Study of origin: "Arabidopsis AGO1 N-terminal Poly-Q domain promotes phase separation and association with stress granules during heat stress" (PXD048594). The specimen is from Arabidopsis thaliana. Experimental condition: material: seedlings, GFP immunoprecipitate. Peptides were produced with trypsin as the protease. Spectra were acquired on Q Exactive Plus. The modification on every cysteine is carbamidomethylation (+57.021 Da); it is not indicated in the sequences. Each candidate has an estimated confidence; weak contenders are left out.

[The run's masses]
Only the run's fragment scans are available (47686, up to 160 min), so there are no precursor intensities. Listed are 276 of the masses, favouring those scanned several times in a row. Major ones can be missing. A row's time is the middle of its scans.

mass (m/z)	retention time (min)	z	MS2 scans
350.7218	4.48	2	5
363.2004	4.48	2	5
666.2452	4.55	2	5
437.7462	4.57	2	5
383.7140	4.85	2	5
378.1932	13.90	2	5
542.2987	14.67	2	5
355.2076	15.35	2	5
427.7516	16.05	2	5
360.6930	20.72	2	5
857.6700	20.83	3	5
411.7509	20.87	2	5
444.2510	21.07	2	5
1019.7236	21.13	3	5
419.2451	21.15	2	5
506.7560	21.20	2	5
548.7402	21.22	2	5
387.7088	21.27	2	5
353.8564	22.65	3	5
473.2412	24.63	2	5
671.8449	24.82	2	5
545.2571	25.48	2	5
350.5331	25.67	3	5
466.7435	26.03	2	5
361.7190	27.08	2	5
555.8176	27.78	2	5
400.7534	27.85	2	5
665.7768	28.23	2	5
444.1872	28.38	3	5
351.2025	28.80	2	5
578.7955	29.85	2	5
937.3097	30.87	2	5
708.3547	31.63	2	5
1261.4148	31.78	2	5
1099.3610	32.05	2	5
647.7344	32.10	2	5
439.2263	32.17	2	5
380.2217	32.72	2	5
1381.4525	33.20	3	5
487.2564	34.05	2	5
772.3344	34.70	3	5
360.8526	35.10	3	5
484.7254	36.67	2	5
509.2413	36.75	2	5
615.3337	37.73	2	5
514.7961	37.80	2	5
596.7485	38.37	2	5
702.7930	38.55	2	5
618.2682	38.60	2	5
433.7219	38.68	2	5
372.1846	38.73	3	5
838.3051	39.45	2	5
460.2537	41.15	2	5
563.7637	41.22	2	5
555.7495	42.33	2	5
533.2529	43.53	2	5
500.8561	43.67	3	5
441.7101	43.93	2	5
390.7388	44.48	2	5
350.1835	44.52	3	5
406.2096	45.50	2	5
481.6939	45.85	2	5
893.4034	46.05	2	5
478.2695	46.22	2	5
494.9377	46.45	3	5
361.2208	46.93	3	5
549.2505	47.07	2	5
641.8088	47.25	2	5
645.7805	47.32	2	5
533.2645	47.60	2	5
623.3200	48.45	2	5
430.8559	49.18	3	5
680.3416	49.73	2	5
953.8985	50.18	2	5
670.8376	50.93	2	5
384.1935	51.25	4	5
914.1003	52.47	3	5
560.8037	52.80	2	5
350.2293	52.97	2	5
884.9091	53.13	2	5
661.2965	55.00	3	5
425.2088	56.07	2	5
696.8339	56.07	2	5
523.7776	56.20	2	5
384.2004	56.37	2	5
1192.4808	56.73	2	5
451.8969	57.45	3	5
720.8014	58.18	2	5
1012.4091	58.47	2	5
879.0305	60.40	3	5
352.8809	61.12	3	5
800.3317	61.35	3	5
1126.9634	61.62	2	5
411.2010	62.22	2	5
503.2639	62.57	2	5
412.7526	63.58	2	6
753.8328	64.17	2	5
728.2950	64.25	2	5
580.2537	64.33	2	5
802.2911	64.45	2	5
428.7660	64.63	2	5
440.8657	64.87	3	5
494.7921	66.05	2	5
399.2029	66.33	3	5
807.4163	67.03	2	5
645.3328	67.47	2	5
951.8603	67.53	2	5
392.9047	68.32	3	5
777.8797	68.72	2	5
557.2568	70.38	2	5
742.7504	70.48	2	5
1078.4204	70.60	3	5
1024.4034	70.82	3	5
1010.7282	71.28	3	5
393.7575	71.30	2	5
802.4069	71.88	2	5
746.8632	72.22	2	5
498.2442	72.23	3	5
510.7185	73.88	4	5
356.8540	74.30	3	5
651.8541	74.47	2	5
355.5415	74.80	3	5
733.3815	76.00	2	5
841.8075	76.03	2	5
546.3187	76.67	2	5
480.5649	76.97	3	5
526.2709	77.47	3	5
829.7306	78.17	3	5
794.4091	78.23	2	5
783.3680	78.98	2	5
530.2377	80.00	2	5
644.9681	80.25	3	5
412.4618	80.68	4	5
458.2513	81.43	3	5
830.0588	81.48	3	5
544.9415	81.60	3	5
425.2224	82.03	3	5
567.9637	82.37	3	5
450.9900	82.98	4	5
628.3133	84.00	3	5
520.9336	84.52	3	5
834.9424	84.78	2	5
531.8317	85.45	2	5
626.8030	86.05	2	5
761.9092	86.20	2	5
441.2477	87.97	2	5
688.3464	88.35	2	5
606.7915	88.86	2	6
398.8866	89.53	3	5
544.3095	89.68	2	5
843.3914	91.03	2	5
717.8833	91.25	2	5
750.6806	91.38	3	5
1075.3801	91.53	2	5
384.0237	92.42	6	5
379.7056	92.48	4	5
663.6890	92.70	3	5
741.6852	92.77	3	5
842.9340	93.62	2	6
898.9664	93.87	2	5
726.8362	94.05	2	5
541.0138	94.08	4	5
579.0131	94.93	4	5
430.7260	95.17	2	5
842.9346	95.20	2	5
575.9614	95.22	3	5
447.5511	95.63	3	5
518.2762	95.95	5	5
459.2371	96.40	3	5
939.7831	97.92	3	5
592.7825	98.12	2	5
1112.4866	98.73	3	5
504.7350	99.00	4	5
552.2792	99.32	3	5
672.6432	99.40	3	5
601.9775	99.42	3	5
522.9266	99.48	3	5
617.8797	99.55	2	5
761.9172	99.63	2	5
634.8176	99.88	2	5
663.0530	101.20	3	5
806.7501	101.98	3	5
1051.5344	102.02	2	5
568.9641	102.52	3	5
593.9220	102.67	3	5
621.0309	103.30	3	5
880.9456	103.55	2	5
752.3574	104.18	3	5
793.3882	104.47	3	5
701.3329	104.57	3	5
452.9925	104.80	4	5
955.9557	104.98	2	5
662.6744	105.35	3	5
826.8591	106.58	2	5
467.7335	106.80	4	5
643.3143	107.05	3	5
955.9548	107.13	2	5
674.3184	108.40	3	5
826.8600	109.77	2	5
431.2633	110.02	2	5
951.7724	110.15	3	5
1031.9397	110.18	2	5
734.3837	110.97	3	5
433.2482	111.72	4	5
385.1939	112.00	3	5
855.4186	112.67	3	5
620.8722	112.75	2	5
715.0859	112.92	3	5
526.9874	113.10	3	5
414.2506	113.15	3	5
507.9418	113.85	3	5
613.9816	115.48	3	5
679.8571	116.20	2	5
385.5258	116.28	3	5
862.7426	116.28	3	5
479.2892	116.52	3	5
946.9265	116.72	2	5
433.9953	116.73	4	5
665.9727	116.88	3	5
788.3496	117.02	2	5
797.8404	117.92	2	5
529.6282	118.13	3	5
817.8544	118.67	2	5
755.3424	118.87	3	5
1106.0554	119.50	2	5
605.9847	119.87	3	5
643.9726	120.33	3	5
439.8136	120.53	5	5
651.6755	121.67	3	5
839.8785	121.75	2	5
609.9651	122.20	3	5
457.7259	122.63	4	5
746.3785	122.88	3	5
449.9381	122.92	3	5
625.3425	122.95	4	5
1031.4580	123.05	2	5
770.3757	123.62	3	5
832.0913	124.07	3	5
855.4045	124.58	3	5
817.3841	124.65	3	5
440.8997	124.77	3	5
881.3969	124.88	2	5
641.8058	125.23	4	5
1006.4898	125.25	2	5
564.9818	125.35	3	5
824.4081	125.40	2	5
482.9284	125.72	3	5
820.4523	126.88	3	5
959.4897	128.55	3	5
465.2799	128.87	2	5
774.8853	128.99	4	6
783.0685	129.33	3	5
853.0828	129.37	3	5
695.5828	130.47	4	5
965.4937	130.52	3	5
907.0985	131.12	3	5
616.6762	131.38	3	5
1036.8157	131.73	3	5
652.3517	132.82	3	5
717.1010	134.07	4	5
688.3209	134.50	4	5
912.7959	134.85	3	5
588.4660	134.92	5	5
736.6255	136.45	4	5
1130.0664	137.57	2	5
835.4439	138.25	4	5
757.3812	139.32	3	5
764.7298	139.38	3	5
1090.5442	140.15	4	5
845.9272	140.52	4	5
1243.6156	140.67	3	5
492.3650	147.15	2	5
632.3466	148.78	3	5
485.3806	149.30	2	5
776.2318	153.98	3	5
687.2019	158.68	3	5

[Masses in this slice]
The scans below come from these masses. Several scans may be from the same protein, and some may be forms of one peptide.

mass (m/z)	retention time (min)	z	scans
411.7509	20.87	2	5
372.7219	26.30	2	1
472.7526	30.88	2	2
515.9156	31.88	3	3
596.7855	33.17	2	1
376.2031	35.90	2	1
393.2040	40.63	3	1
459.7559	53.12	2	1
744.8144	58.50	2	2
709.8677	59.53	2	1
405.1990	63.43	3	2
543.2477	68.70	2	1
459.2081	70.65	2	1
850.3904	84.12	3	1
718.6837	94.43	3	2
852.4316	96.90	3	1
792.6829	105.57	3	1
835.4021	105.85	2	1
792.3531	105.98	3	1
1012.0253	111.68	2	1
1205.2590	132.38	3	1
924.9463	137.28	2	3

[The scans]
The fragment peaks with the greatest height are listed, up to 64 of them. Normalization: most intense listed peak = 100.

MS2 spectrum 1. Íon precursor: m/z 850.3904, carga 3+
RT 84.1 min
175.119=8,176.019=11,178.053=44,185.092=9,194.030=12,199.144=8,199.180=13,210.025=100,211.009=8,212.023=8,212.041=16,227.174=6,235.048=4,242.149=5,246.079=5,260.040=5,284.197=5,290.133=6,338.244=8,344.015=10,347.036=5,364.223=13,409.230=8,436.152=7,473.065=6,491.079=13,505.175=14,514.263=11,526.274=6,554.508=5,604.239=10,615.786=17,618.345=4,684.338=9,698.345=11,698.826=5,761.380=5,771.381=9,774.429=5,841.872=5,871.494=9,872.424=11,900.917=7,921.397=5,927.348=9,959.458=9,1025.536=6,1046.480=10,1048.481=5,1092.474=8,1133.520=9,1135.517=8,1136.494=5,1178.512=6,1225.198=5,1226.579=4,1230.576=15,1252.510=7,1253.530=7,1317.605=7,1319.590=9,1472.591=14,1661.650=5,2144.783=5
Ion assignments:
175.119  y1
409.230  y3
684.338  y6
771.381  y7
872.424  y8
959.458  y9
1046.480  y10
1133.520  y11
1230.576  y12
615.786  y12^2
1317.605  y13
436.152  b3
1048.481  b10
1135.517  b11
1319.590  b13
698.826  y14-H2O^2
505.175  b4-H2O
604.239  b5-H2O
Rank 1: [Acetyl]-MDFSVKPSGGSPSPSSSTSSSTPHR, probability 0.99

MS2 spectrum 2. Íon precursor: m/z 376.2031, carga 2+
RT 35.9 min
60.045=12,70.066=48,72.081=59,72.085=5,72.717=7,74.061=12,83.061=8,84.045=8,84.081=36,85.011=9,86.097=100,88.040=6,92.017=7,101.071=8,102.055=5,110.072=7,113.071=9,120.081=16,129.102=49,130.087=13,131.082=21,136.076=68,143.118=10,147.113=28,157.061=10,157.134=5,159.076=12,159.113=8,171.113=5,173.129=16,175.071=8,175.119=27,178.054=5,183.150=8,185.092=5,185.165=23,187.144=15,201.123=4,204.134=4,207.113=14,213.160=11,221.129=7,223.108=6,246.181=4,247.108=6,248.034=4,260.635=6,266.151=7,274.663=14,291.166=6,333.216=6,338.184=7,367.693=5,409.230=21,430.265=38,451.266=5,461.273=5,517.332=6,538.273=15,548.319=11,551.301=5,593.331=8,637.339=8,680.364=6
Ion assignments:
147.113  y1
246.181  y2
333.216  y3
430.265  y4
593.331  y5
680.364  y6
159.076  b2
129.102  y1-H2O
130.087  y1-NH3
131.082  a2
367.693  prec-NH3^2
60.045  S immonium
70.066  P immonium
72.081  V immonium
84.081  K-NH3 immonium
136.076  Y immonium
Rank 1: ASYPSVK, probability 0.95; or SSFPSVK, probability 0.05
The fragments do not clearly separate these candidates.

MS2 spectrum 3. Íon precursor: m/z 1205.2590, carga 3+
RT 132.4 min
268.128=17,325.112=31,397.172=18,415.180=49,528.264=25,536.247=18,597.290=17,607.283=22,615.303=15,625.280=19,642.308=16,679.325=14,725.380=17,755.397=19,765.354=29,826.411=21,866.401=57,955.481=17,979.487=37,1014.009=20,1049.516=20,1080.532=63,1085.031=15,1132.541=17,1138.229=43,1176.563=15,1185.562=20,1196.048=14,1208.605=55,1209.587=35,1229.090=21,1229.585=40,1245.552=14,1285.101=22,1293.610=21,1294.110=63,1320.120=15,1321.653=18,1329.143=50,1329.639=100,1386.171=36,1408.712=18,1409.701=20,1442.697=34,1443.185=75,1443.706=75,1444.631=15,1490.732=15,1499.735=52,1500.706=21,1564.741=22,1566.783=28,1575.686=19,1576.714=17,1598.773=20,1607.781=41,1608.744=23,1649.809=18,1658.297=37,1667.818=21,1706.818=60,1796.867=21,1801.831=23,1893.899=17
Ion assignments:
536.247  y4
607.283  y5
765.354  y7
866.401  y8
979.487  y9
1080.532  y10
1208.605  y11
1321.653  y12
1408.712  y13
755.397  y14^2
1566.783  y15
1667.818  y16
1796.867  y17
1185.562  y23^2
1229.090  y24^2
1293.610  y25^2
1329.143  y26^2
1443.185  y28^2
1499.735  y29^2
1607.781  y31^2
1658.297  y32^2
1706.818  y33^2
615.303  b6
1649.809  y16-H2O
1176.563  y23-H2O^2
1285.101  y25-NH3^2
1320.120  y26-H2O^2
1490.732  y29-H2O^2
1598.773  y31-H2O^2
597.290  b6-H2O
415.180  int PTSE
528.264  int PTSEL
1229.585  y24^2 13C
1294.110  y25^2 13C
1329.639  y26^2 13C
Rank 1: SLPTSELN[Deamidated]LAESSDAATKETGTSLQTLTSAATMER selected as M+1, probability 0.85; or SLPTSELNLAESSDAATKETGTSLQTLTSAATMER selected as M+2, probability 0.05
Deamidation and a 13C precursor both add about 1 Da.

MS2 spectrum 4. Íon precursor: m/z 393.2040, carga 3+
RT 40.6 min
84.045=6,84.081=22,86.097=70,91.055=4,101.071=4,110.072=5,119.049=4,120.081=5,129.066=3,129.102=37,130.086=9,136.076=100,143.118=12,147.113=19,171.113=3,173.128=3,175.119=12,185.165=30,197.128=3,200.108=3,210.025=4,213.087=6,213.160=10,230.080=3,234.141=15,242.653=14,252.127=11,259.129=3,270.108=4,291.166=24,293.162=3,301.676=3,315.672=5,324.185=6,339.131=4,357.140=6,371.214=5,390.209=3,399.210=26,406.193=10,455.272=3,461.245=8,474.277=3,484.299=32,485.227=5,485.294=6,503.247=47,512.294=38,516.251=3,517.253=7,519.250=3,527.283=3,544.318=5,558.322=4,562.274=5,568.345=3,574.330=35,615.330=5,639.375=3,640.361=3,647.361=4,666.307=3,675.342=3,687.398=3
Ion assignments:
147.113  y1
291.166  y3
406.193  y4
503.247  y5
252.127  y5^2
666.307  y6
399.210  b4
200.108  b4^2
512.294  b5
516.251  b10^2
129.102  y1-H2O
130.086  y1-NH3
371.214  a4
484.299  a5
213.087  int PD
270.108  int PDG
357.140  int PDGS
455.272  int RGQI
84.045  Q-NH3 immonium
84.081  K-NH3 immonium
86.097  L/I immonium
101.071  Q immonium
136.076  Y immonium
Rank 1: GRGQIYPDGSK, probability 0.99

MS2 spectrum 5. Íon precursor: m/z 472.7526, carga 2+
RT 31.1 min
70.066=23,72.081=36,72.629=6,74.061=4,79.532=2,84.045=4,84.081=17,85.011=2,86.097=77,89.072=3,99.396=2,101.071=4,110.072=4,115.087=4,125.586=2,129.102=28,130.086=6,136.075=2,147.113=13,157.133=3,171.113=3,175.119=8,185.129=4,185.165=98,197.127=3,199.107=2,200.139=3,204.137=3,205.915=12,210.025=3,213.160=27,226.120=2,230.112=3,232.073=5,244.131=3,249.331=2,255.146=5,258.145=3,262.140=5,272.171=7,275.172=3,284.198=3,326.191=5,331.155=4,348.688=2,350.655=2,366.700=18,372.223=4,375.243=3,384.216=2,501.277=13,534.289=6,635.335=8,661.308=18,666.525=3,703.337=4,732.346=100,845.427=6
Ion assignments:
175.119  y1
272.171  y2
501.277  y4
661.308  y5
331.155  y5^2
732.346  y6
845.427  y7
213.160  b2
284.198  b3
255.146  y2-NH3
185.165  a2
157.133  int IA-CO
185.129  int IA
226.120  int QP
230.112  int TQ
232.073  int AC
70.066  P immonium
72.081  V immonium
74.061  T immonium
84.045  Q-NH3 immonium
86.097  L/I immonium
101.071  Q immonium
Rank 1: VIACTQPR, probability 0.99

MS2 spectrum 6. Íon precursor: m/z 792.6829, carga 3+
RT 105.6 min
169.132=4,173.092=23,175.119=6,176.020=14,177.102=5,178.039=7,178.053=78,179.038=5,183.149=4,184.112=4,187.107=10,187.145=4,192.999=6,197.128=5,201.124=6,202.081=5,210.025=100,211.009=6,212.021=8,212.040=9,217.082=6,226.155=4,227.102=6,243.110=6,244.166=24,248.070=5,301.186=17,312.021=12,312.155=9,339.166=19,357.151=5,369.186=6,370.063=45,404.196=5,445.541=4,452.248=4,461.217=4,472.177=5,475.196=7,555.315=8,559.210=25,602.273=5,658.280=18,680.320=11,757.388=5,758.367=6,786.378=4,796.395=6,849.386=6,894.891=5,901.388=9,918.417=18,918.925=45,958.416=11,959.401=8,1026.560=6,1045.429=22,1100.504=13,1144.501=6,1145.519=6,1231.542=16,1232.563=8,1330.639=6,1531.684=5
Ion assignments:
243.110  y2
357.151  y3
472.177  y4
559.210  y5
658.280  y6
901.388  y8
1045.429  y10
1144.501  y11
248.070  b2
475.196  b5
1100.504  b11
1231.542  b12
1531.684  b16
202.081  int SGG
312.155  int PVD
Rank 1: SCGGLKPVDEGMVSGGWVSDNSH selected as M+1, probability 0.99

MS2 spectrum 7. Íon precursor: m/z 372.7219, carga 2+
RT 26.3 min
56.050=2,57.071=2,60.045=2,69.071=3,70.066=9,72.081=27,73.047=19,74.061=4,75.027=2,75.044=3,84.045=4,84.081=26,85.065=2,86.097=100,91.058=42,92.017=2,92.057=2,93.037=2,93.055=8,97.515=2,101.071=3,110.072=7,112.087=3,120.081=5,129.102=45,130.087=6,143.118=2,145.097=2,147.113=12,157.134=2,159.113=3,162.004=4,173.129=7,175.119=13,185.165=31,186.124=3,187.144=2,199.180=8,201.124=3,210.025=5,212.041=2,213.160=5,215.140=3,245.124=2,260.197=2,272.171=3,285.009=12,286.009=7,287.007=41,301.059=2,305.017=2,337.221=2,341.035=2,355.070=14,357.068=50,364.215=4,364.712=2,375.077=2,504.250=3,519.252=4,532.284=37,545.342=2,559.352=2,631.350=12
Ion assignments:
175.119  y1
532.284  y5
631.350  y6
213.160  b2
245.124  y2-NH3
185.165  a2
364.215  prec-NH3^2
60.045  S immonium
72.081  V immonium
86.097  L/I immonium
112.087  R-NH3 immonium
Rank 1: IVGNVSR, probability 0.75

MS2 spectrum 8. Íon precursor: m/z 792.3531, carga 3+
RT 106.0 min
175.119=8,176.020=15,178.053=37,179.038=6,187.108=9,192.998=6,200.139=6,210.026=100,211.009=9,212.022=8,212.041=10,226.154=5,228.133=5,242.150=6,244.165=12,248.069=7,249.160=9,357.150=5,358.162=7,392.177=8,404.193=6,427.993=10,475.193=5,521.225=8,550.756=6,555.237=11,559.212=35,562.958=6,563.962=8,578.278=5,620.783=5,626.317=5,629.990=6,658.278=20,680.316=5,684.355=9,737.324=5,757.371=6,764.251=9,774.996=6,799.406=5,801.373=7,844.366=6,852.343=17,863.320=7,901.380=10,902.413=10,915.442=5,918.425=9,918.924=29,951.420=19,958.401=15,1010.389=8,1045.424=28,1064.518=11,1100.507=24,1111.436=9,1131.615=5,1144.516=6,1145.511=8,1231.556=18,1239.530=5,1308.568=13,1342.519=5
Ion assignments:
357.150  y3
559.212  y5
658.278  y6
844.366  y7
901.380  y8
958.401  y9
1045.424  y10
1144.516  y11
248.069  b2
475.193  b5
799.406  b8
1100.507  b11
550.756  b11^2
1231.556  b12
228.133  int GGL
Rank 1: SCGGLKPVDEGMVSGGWVSDNSH, probability 0.99

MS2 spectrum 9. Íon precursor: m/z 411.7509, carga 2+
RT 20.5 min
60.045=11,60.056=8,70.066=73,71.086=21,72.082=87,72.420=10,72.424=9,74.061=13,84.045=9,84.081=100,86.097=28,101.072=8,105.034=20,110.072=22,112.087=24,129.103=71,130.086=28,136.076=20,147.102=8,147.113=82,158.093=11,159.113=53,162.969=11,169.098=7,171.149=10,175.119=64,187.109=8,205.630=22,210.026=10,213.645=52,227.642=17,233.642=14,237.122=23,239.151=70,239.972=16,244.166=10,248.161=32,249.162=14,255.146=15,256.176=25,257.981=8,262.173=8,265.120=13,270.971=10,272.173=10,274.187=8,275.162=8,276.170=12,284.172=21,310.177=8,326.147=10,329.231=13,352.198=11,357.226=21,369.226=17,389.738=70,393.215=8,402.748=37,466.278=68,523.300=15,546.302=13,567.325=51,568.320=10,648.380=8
Ion assignments:
175.119  y1
272.173  y2
369.226  y3
466.278  y4
233.642  y4^2
567.325  y5
284.172  y5^2
256.176  b2
357.226  b3
227.642  b4^2
276.170  b5^2
648.380  b6
158.093  y1-NH3
255.146  y2-NH3
352.198  y3-NH3
275.162  y5-H2O^2
239.151  b2-NH3
329.231  a3
402.748  prec-H2O^2
393.215  int TPPP
70.066  P immonium
72.082  V immonium
74.061  T immonium
112.087  R-NH3 immonium
Rank 1: VRTPPPR, probability 0.99

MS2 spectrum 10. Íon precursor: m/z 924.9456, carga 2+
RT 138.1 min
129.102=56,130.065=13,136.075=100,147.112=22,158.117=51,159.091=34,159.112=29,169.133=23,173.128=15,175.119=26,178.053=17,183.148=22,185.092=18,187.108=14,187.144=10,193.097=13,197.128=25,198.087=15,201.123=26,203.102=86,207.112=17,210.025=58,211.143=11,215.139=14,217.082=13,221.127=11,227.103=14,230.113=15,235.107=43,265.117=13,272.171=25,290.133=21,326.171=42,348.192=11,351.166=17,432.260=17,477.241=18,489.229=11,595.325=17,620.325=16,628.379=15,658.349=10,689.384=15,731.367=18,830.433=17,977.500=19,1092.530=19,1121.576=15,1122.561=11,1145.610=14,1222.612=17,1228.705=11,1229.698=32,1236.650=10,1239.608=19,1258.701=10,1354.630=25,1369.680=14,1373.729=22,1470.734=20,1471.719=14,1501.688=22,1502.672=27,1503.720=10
Ion assignments:
175.119  y1
272.171  y2
731.367  y7
830.433  y8
977.500  y9
1092.530  y10
1239.608  y11
1354.630  y12
1501.688  y13
235.107  b2
348.192  b3
477.241  b4-H2O
207.112  a2
136.075  Y immonium
Rank 1: YAIFDFDFVSSEGVPR, probability 0.99

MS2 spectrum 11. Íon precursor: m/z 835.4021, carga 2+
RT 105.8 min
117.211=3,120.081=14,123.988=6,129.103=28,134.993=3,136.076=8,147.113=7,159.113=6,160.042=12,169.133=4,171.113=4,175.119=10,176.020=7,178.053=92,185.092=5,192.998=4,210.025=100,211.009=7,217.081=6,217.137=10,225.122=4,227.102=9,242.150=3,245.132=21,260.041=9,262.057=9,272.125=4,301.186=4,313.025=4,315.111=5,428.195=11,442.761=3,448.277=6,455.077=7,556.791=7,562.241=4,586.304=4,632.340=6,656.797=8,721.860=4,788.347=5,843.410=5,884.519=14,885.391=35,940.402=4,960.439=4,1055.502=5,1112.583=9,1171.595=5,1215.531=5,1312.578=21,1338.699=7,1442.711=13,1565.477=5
Ion assignments:
562.241  y4
788.347  y6
885.391  y7
1055.502  y9
1215.531  y10
1312.578  y11
656.797  y11^2
245.132  b2
217.137  a2
Rank 1: MLLPCGLPPEREEE, probability 0.99

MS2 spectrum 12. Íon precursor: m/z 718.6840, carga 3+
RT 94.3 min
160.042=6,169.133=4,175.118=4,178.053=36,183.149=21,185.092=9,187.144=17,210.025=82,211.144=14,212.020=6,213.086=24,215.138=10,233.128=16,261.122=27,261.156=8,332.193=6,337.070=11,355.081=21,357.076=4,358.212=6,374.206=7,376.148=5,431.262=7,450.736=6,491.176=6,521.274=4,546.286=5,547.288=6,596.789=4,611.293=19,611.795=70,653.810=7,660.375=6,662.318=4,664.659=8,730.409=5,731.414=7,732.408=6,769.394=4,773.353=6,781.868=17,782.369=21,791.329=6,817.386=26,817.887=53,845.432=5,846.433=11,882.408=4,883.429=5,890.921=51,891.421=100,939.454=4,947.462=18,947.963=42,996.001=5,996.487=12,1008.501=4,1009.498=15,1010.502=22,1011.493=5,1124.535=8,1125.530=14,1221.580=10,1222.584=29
Ion assignments:
175.118  y1
450.736  y8^2
596.789  y10^2
653.810  y11^2
781.868  y13^2
817.386  y14^2
890.921  y15^2
947.462  y16^2
261.122  b2
374.206  b3
521.274  b4
1125.530  b9
769.394  y7-NH3
883.429  y8-NH3
1011.493  y9-H2O
773.353  y13-NH3^2
882.408  y15-NH3^2
233.128  a2
358.212  int PIF
782.369  y13^2 13C
891.421  y15^2 13C
Rank 1: YPIFAQQNYENPREATGR, probability 0.99

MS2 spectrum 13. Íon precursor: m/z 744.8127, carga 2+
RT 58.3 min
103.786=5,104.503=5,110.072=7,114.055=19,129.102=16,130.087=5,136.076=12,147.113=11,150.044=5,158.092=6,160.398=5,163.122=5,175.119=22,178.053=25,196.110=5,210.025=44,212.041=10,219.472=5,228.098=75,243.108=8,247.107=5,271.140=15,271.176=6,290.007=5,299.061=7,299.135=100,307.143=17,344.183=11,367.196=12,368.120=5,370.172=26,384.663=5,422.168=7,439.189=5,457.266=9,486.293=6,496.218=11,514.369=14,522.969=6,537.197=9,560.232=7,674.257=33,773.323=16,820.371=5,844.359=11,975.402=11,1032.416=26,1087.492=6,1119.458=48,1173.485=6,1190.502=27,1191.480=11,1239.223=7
Ion assignments:
147.113  y1
307.143  y2
422.168  y3
537.197  y4
674.257  y5
773.323  y6
844.359  y7
975.402  y8
1032.416  y9
1119.458  y10
560.232  y10^2
1190.502  y11
114.055  b1
228.098  b2
299.135  b3
370.172  b4
129.102  y1-H2O
130.087  y1-NH3
439.189  b5-H2O
496.218  b6-H2O
271.140  a3
368.120  int HDD
110.072  H immonium
Rank 1: [Acetyl]-ANAASGMAVHDDCK, probability 0.99

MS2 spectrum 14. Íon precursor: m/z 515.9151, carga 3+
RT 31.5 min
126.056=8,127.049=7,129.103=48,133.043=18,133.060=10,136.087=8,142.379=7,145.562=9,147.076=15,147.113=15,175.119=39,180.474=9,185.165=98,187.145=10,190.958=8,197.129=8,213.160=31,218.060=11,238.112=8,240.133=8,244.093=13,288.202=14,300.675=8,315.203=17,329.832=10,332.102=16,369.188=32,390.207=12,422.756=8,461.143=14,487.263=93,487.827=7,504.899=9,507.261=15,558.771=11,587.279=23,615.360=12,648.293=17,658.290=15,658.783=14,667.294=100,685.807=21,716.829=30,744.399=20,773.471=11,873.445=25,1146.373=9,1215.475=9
Ion assignments:
175.119  y1
390.207  y3
487.263  y4
615.360  y5
744.399  y6
873.445  y7
558.771  y9^2
587.279  y10^2
667.294  y11^2
716.829  y12^2
213.160  b2
658.290  y11-H2O^2
658.783  y11-NH3^2
185.165  a2
218.060  int CG
244.093  int NE
332.102  int CGN
461.143  int CGNE
133.043  C(cam) immonium
Rank 1: IVCGNEEEKPSQR, probability 0.99

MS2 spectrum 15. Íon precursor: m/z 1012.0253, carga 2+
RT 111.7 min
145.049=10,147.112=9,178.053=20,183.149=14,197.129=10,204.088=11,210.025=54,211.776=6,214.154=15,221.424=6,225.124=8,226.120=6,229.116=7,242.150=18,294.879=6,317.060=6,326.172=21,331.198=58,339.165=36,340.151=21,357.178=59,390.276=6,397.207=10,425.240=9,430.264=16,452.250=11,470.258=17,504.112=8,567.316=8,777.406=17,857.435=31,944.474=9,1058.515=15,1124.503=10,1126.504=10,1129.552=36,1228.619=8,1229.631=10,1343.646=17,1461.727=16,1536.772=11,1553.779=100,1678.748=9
Ion assignments:
147.112  y1
331.198  y3
430.264  y4
857.435  y8
944.474  y9
1058.515  y10
1129.552  y11
1228.619  y12
1343.646  y13
1553.779  y15
777.406  y15^2
242.150  b2
357.178  b3
470.258  b4
567.316  b5
1536.772  y15-NH3
225.124  b2-NH3
339.165  b3-H2O
340.151  b3-NH3
452.250  b4-H2O
1461.727  b14-NH3
214.154  a2
197.129  int VP
326.172  int DLP
425.240  int PLDV
1229.631  y12 13C
Rank 1: QIDLPLDVANSPNTDVPSK, probability 0.99

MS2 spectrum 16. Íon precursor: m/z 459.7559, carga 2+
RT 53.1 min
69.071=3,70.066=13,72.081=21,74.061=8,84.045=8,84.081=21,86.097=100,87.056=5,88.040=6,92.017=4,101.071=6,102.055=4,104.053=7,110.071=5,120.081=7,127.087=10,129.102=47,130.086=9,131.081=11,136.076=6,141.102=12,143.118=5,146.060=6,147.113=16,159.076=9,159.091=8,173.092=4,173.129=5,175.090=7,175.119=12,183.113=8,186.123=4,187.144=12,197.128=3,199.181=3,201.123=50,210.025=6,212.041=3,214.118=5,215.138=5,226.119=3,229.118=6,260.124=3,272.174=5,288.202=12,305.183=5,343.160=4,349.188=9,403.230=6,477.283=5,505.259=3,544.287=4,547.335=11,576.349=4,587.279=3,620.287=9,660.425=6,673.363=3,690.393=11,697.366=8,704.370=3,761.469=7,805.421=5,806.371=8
Ion assignments:
147.113  y1
704.370  y6
805.421  y7
215.138  b2
129.102  y1-H2O
130.086  y1-NH3
201.123  y2-NH3
197.128  b2-H2O
187.144  a2
74.061  T immonium
84.045  Q-NH3 immonium
84.081  K-NH3 immonium
86.097  L/I immonium
101.071  Q immonium
159.091  W immonium
Rank 1: ITAWQTAK, probability 0.90

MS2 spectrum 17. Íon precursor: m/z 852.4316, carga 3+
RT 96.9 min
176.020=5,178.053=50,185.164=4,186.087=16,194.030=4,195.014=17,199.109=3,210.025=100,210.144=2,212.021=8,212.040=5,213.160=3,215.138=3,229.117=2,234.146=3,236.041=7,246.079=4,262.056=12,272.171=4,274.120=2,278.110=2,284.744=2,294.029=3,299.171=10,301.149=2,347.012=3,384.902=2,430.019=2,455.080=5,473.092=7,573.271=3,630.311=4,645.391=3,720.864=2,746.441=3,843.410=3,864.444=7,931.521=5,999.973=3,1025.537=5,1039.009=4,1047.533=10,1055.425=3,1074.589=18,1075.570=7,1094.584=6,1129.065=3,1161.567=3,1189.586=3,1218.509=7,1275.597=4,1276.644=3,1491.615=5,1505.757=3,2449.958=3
Ion assignments:
234.146  y2
645.391  y7
746.441  y8
931.521  y10
1094.584  y11
1047.533  y21^2
1129.065  y22^2
186.087  b2
299.171  b3
1161.567  b23^2
1505.757  y15-NH3
1039.009  y21-NH3^2
Rank 1: GQIYPDGSKSNNTVYNATAGGIISK, probability 0.90

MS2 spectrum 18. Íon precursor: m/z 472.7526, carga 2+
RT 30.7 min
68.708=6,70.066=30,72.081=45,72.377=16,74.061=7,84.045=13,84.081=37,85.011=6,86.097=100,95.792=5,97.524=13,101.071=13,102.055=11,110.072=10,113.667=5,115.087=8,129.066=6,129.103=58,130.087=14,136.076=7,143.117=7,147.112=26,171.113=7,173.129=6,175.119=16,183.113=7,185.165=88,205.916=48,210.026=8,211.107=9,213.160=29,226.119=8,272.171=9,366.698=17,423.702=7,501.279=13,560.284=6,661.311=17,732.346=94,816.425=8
Same precursor as scan 5 and at about the same time. Shared peaks include that scan's b2, y1, y2, y4, y5 and y6.
Ion assignments:
175.119  y1
272.171  y2
501.279  y4
661.311  y5
732.346  y6
213.160  b2
185.165  a2
226.119  int QP
70.066  P immonium
72.081  V immonium
74.061  T immonium
84.045  Q-NH3 immonium
86.097  L/I immonium
101.071  Q immonium
Rank 1: VIACTQPR, probability 0.99

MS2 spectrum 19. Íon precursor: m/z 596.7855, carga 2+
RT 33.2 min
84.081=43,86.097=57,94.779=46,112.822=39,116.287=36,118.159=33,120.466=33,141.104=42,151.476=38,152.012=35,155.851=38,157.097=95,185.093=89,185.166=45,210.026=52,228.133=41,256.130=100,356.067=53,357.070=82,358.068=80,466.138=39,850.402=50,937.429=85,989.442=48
Ion assignments:
850.402  y9
937.429  y10
185.093  b2
256.130  b3
157.097  a2
228.133  a3
84.081  K-NH3 immonium
Rank 1: SPASNSASGGMVK, probability 0.90

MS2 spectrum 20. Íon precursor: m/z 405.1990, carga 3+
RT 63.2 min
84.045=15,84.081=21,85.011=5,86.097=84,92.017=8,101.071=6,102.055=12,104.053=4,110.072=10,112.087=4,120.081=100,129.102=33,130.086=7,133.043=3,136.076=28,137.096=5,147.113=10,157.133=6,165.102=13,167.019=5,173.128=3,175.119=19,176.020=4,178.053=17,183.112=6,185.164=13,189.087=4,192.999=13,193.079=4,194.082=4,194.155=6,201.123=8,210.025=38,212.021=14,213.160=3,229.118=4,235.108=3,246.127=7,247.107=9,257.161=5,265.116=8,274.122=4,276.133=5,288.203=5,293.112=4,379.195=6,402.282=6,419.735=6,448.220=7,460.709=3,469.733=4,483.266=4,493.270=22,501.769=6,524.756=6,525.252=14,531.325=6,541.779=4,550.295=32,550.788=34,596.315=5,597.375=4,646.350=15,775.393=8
Ion assignments:
147.113  y1
402.282  y3
531.325  y4
646.350  y5
775.393  y6
469.733  y7^2
276.133  b2
129.102  y1-H2O
130.086  y1-NH3
257.161  y4-H2O^2
379.195  y6-H2O^2
524.756  y8-H2O^2
525.252  y8-NH3^2
84.045  E-H2O immonium
84.081  K-NH3 immonium
101.071  Q immonium
102.055  E immonium
112.087  R-NH3 immonium
120.081  F immonium
136.076  Y immonium
Rank 1: FQYEDEVRK, probability 0.99

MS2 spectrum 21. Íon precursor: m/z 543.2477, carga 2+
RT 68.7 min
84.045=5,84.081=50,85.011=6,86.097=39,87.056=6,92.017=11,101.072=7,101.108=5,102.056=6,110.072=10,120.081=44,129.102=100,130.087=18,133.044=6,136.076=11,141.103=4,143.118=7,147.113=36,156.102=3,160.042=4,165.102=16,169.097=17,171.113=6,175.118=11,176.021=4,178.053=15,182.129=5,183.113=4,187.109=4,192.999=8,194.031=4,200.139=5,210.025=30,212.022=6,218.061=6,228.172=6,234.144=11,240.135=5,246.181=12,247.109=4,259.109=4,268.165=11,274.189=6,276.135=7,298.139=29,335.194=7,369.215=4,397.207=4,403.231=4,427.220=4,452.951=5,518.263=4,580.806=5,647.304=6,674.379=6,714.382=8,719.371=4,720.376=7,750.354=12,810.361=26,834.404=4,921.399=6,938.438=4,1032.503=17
Relative to scan 20, the neutral mass is about 128.09 Da lighter. Recurring here: scan 20's b2. Moved by the same mass: scan 20's y3 to 274.189 (y2 here), y4 to 403.231 (y3 here), y5 to 518.263 (y4 here), y6 to 647.304 (y5 here).
Ion assignments:
175.118  y1
274.189  y2
403.231  y3
518.263  y4
647.304  y5
810.361  y6
938.438  y7
276.135  b2
921.399  y7-NH3
259.109  b2-NH3
84.045  E-H2O immonium
101.072  Q immonium
102.056  E immonium
120.081  F immonium
136.076  Y immonium
Rank 1: FQYEDEVR, probability 0.99

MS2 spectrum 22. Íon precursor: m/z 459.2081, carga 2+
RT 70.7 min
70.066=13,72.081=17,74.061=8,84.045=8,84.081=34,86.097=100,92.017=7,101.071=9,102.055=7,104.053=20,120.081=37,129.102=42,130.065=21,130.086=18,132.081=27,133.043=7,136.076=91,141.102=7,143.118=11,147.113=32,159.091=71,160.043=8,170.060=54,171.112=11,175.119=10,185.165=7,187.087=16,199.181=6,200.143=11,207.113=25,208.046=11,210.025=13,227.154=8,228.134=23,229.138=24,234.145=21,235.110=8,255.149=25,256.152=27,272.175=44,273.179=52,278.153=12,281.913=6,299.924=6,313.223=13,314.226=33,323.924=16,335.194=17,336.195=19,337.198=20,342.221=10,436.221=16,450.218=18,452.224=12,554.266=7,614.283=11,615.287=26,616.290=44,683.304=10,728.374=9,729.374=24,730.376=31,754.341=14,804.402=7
Ion assignments:
147.113  y1
278.153  y2
554.266  y4
683.304  y5
754.341  y6
235.110  b2
129.102  y1-H2O
130.086  y1-NH3
207.113  a2
84.045  E-H2O immonium
84.081  K-NH3 immonium
102.055  E immonium
104.053  M immonium
120.081  F immonium
136.076  Y immonium
Rank 1: YAEFEMK, probability 0.99

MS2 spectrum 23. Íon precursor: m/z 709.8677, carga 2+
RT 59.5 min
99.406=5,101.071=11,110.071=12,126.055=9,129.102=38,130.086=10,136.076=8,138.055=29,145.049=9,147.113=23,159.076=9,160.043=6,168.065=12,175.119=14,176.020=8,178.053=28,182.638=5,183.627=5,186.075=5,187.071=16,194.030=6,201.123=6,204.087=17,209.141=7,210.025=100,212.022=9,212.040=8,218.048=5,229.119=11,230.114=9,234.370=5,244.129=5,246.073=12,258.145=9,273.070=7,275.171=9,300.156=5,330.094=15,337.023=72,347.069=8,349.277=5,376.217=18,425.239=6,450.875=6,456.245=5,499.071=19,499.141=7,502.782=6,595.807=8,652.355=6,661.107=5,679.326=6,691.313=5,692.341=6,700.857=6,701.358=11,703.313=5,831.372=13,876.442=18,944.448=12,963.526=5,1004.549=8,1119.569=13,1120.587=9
Ion assignments:
147.113  y1
275.171  y2
376.217  y3
1004.549  y8
502.782  y8^2
1119.569  y9
652.355  y11^2
187.071  b2
300.156  b3
703.313  b6
831.372  b7
944.448  b8
129.102  y1-H2O
130.086  y1-NH3
258.145  y2-NH3
159.076  a2
700.857  prec-H2O^2
701.358  prec-NH3^2
101.071  Q immonium
Rank 1: DALDKCQIVTQK, probability 0.99

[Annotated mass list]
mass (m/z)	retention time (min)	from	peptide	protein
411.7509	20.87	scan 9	VRTPPPR	RPS26A (or a close relative)
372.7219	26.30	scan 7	IVGNVSR (uncertain)	NOT1, if the peptide is right
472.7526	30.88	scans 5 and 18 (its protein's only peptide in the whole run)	VIACTQPR	At4g18465 (rests on one peptide)
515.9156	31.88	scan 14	IVCGNEEEKPSQR	NSP5
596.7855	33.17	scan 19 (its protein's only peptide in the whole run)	SPASNSASGGMVK	At2g04865 (rests on one peptide)
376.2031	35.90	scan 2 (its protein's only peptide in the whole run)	ASYPSVK	RBP45B (rests on one peptide)
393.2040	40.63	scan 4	GRGQIYPDGSK	petA
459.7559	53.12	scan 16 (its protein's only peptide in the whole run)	ITAWQTAK	REM4.1 (or a close relative) (rests on one peptide)
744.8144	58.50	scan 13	[Acetyl]-ANAASGMAVHDDCK	ADF3 (or a close relative)
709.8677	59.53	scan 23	DALDKCQIVTQK	NOT1
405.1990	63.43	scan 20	FQYEDEVRK	Cell cycle control crn (Crooked neck) protein-like (Q8GTX9)
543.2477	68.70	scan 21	FQYEDEVR	Cell cycle control crn (Crooked neck) protein-like (Q8GTX9)
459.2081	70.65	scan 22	YAEFEMK	Cell cycle control crn (Crooked neck) protein-like (Q8GTX9)
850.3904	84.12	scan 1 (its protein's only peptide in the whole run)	[Acetyl]-MDFSVKPSGGSPSPSSSTSSSTPHR	Hyccin (A0A178UFA2) (rests on one peptide)
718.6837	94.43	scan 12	YPIFAQQNYENPREATGR	petA
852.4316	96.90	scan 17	GQIYPDGSKSNNTVYNATAGGIISK	petA
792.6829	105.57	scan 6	SCGGLKPVDEGMVSGGWVSDNSH selected as M+1	NOT1
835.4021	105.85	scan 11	MLLPCGLPPEREEE	At4g14342
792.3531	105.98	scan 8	SCGGLKPVDEGMVSGGWVSDNSH	NOT1
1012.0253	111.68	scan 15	QIDLPLDVANSPNTDVPSK	NOT1
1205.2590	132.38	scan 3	SLPTSELN[Deamidated]LAESSDAATKETGTSLQTLTSAATMER selected as M+1	NOT1
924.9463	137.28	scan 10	YAIFDFDFVSSEGVPR	ADF3

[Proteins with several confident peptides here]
- Scans 3, 6, 8, 15 and 23: 4 peptides of Transcription regulator (NOT1, F4HVV6). These scans cover residues 1248-1266, 1618-1652, 1667-1678 and 2409-2431 of its 2431 residues. Scan 7 may belong here too.
- Scans 4, 12 and 17: 3 peptides of Cytochrome f (petA, P56771). These scans cover residues 36-53 and 190-216 of its 320 residues.
- Scans 10 and 13: 2 peptides of Actin-depolymerizing factor 3 (ADF3, Q9ZSK4). These scans cover residues 2-15 and 67-82 of its 139 residues. 1 of the peptides could also come from a close relative.
- Scans 20, 21 and 22: 3 peptides of Cell cycle control crn (Crooked neck) protein-like (Q8GTX9). These scans cover residues 132-138 and 328-336 of its 705 residues.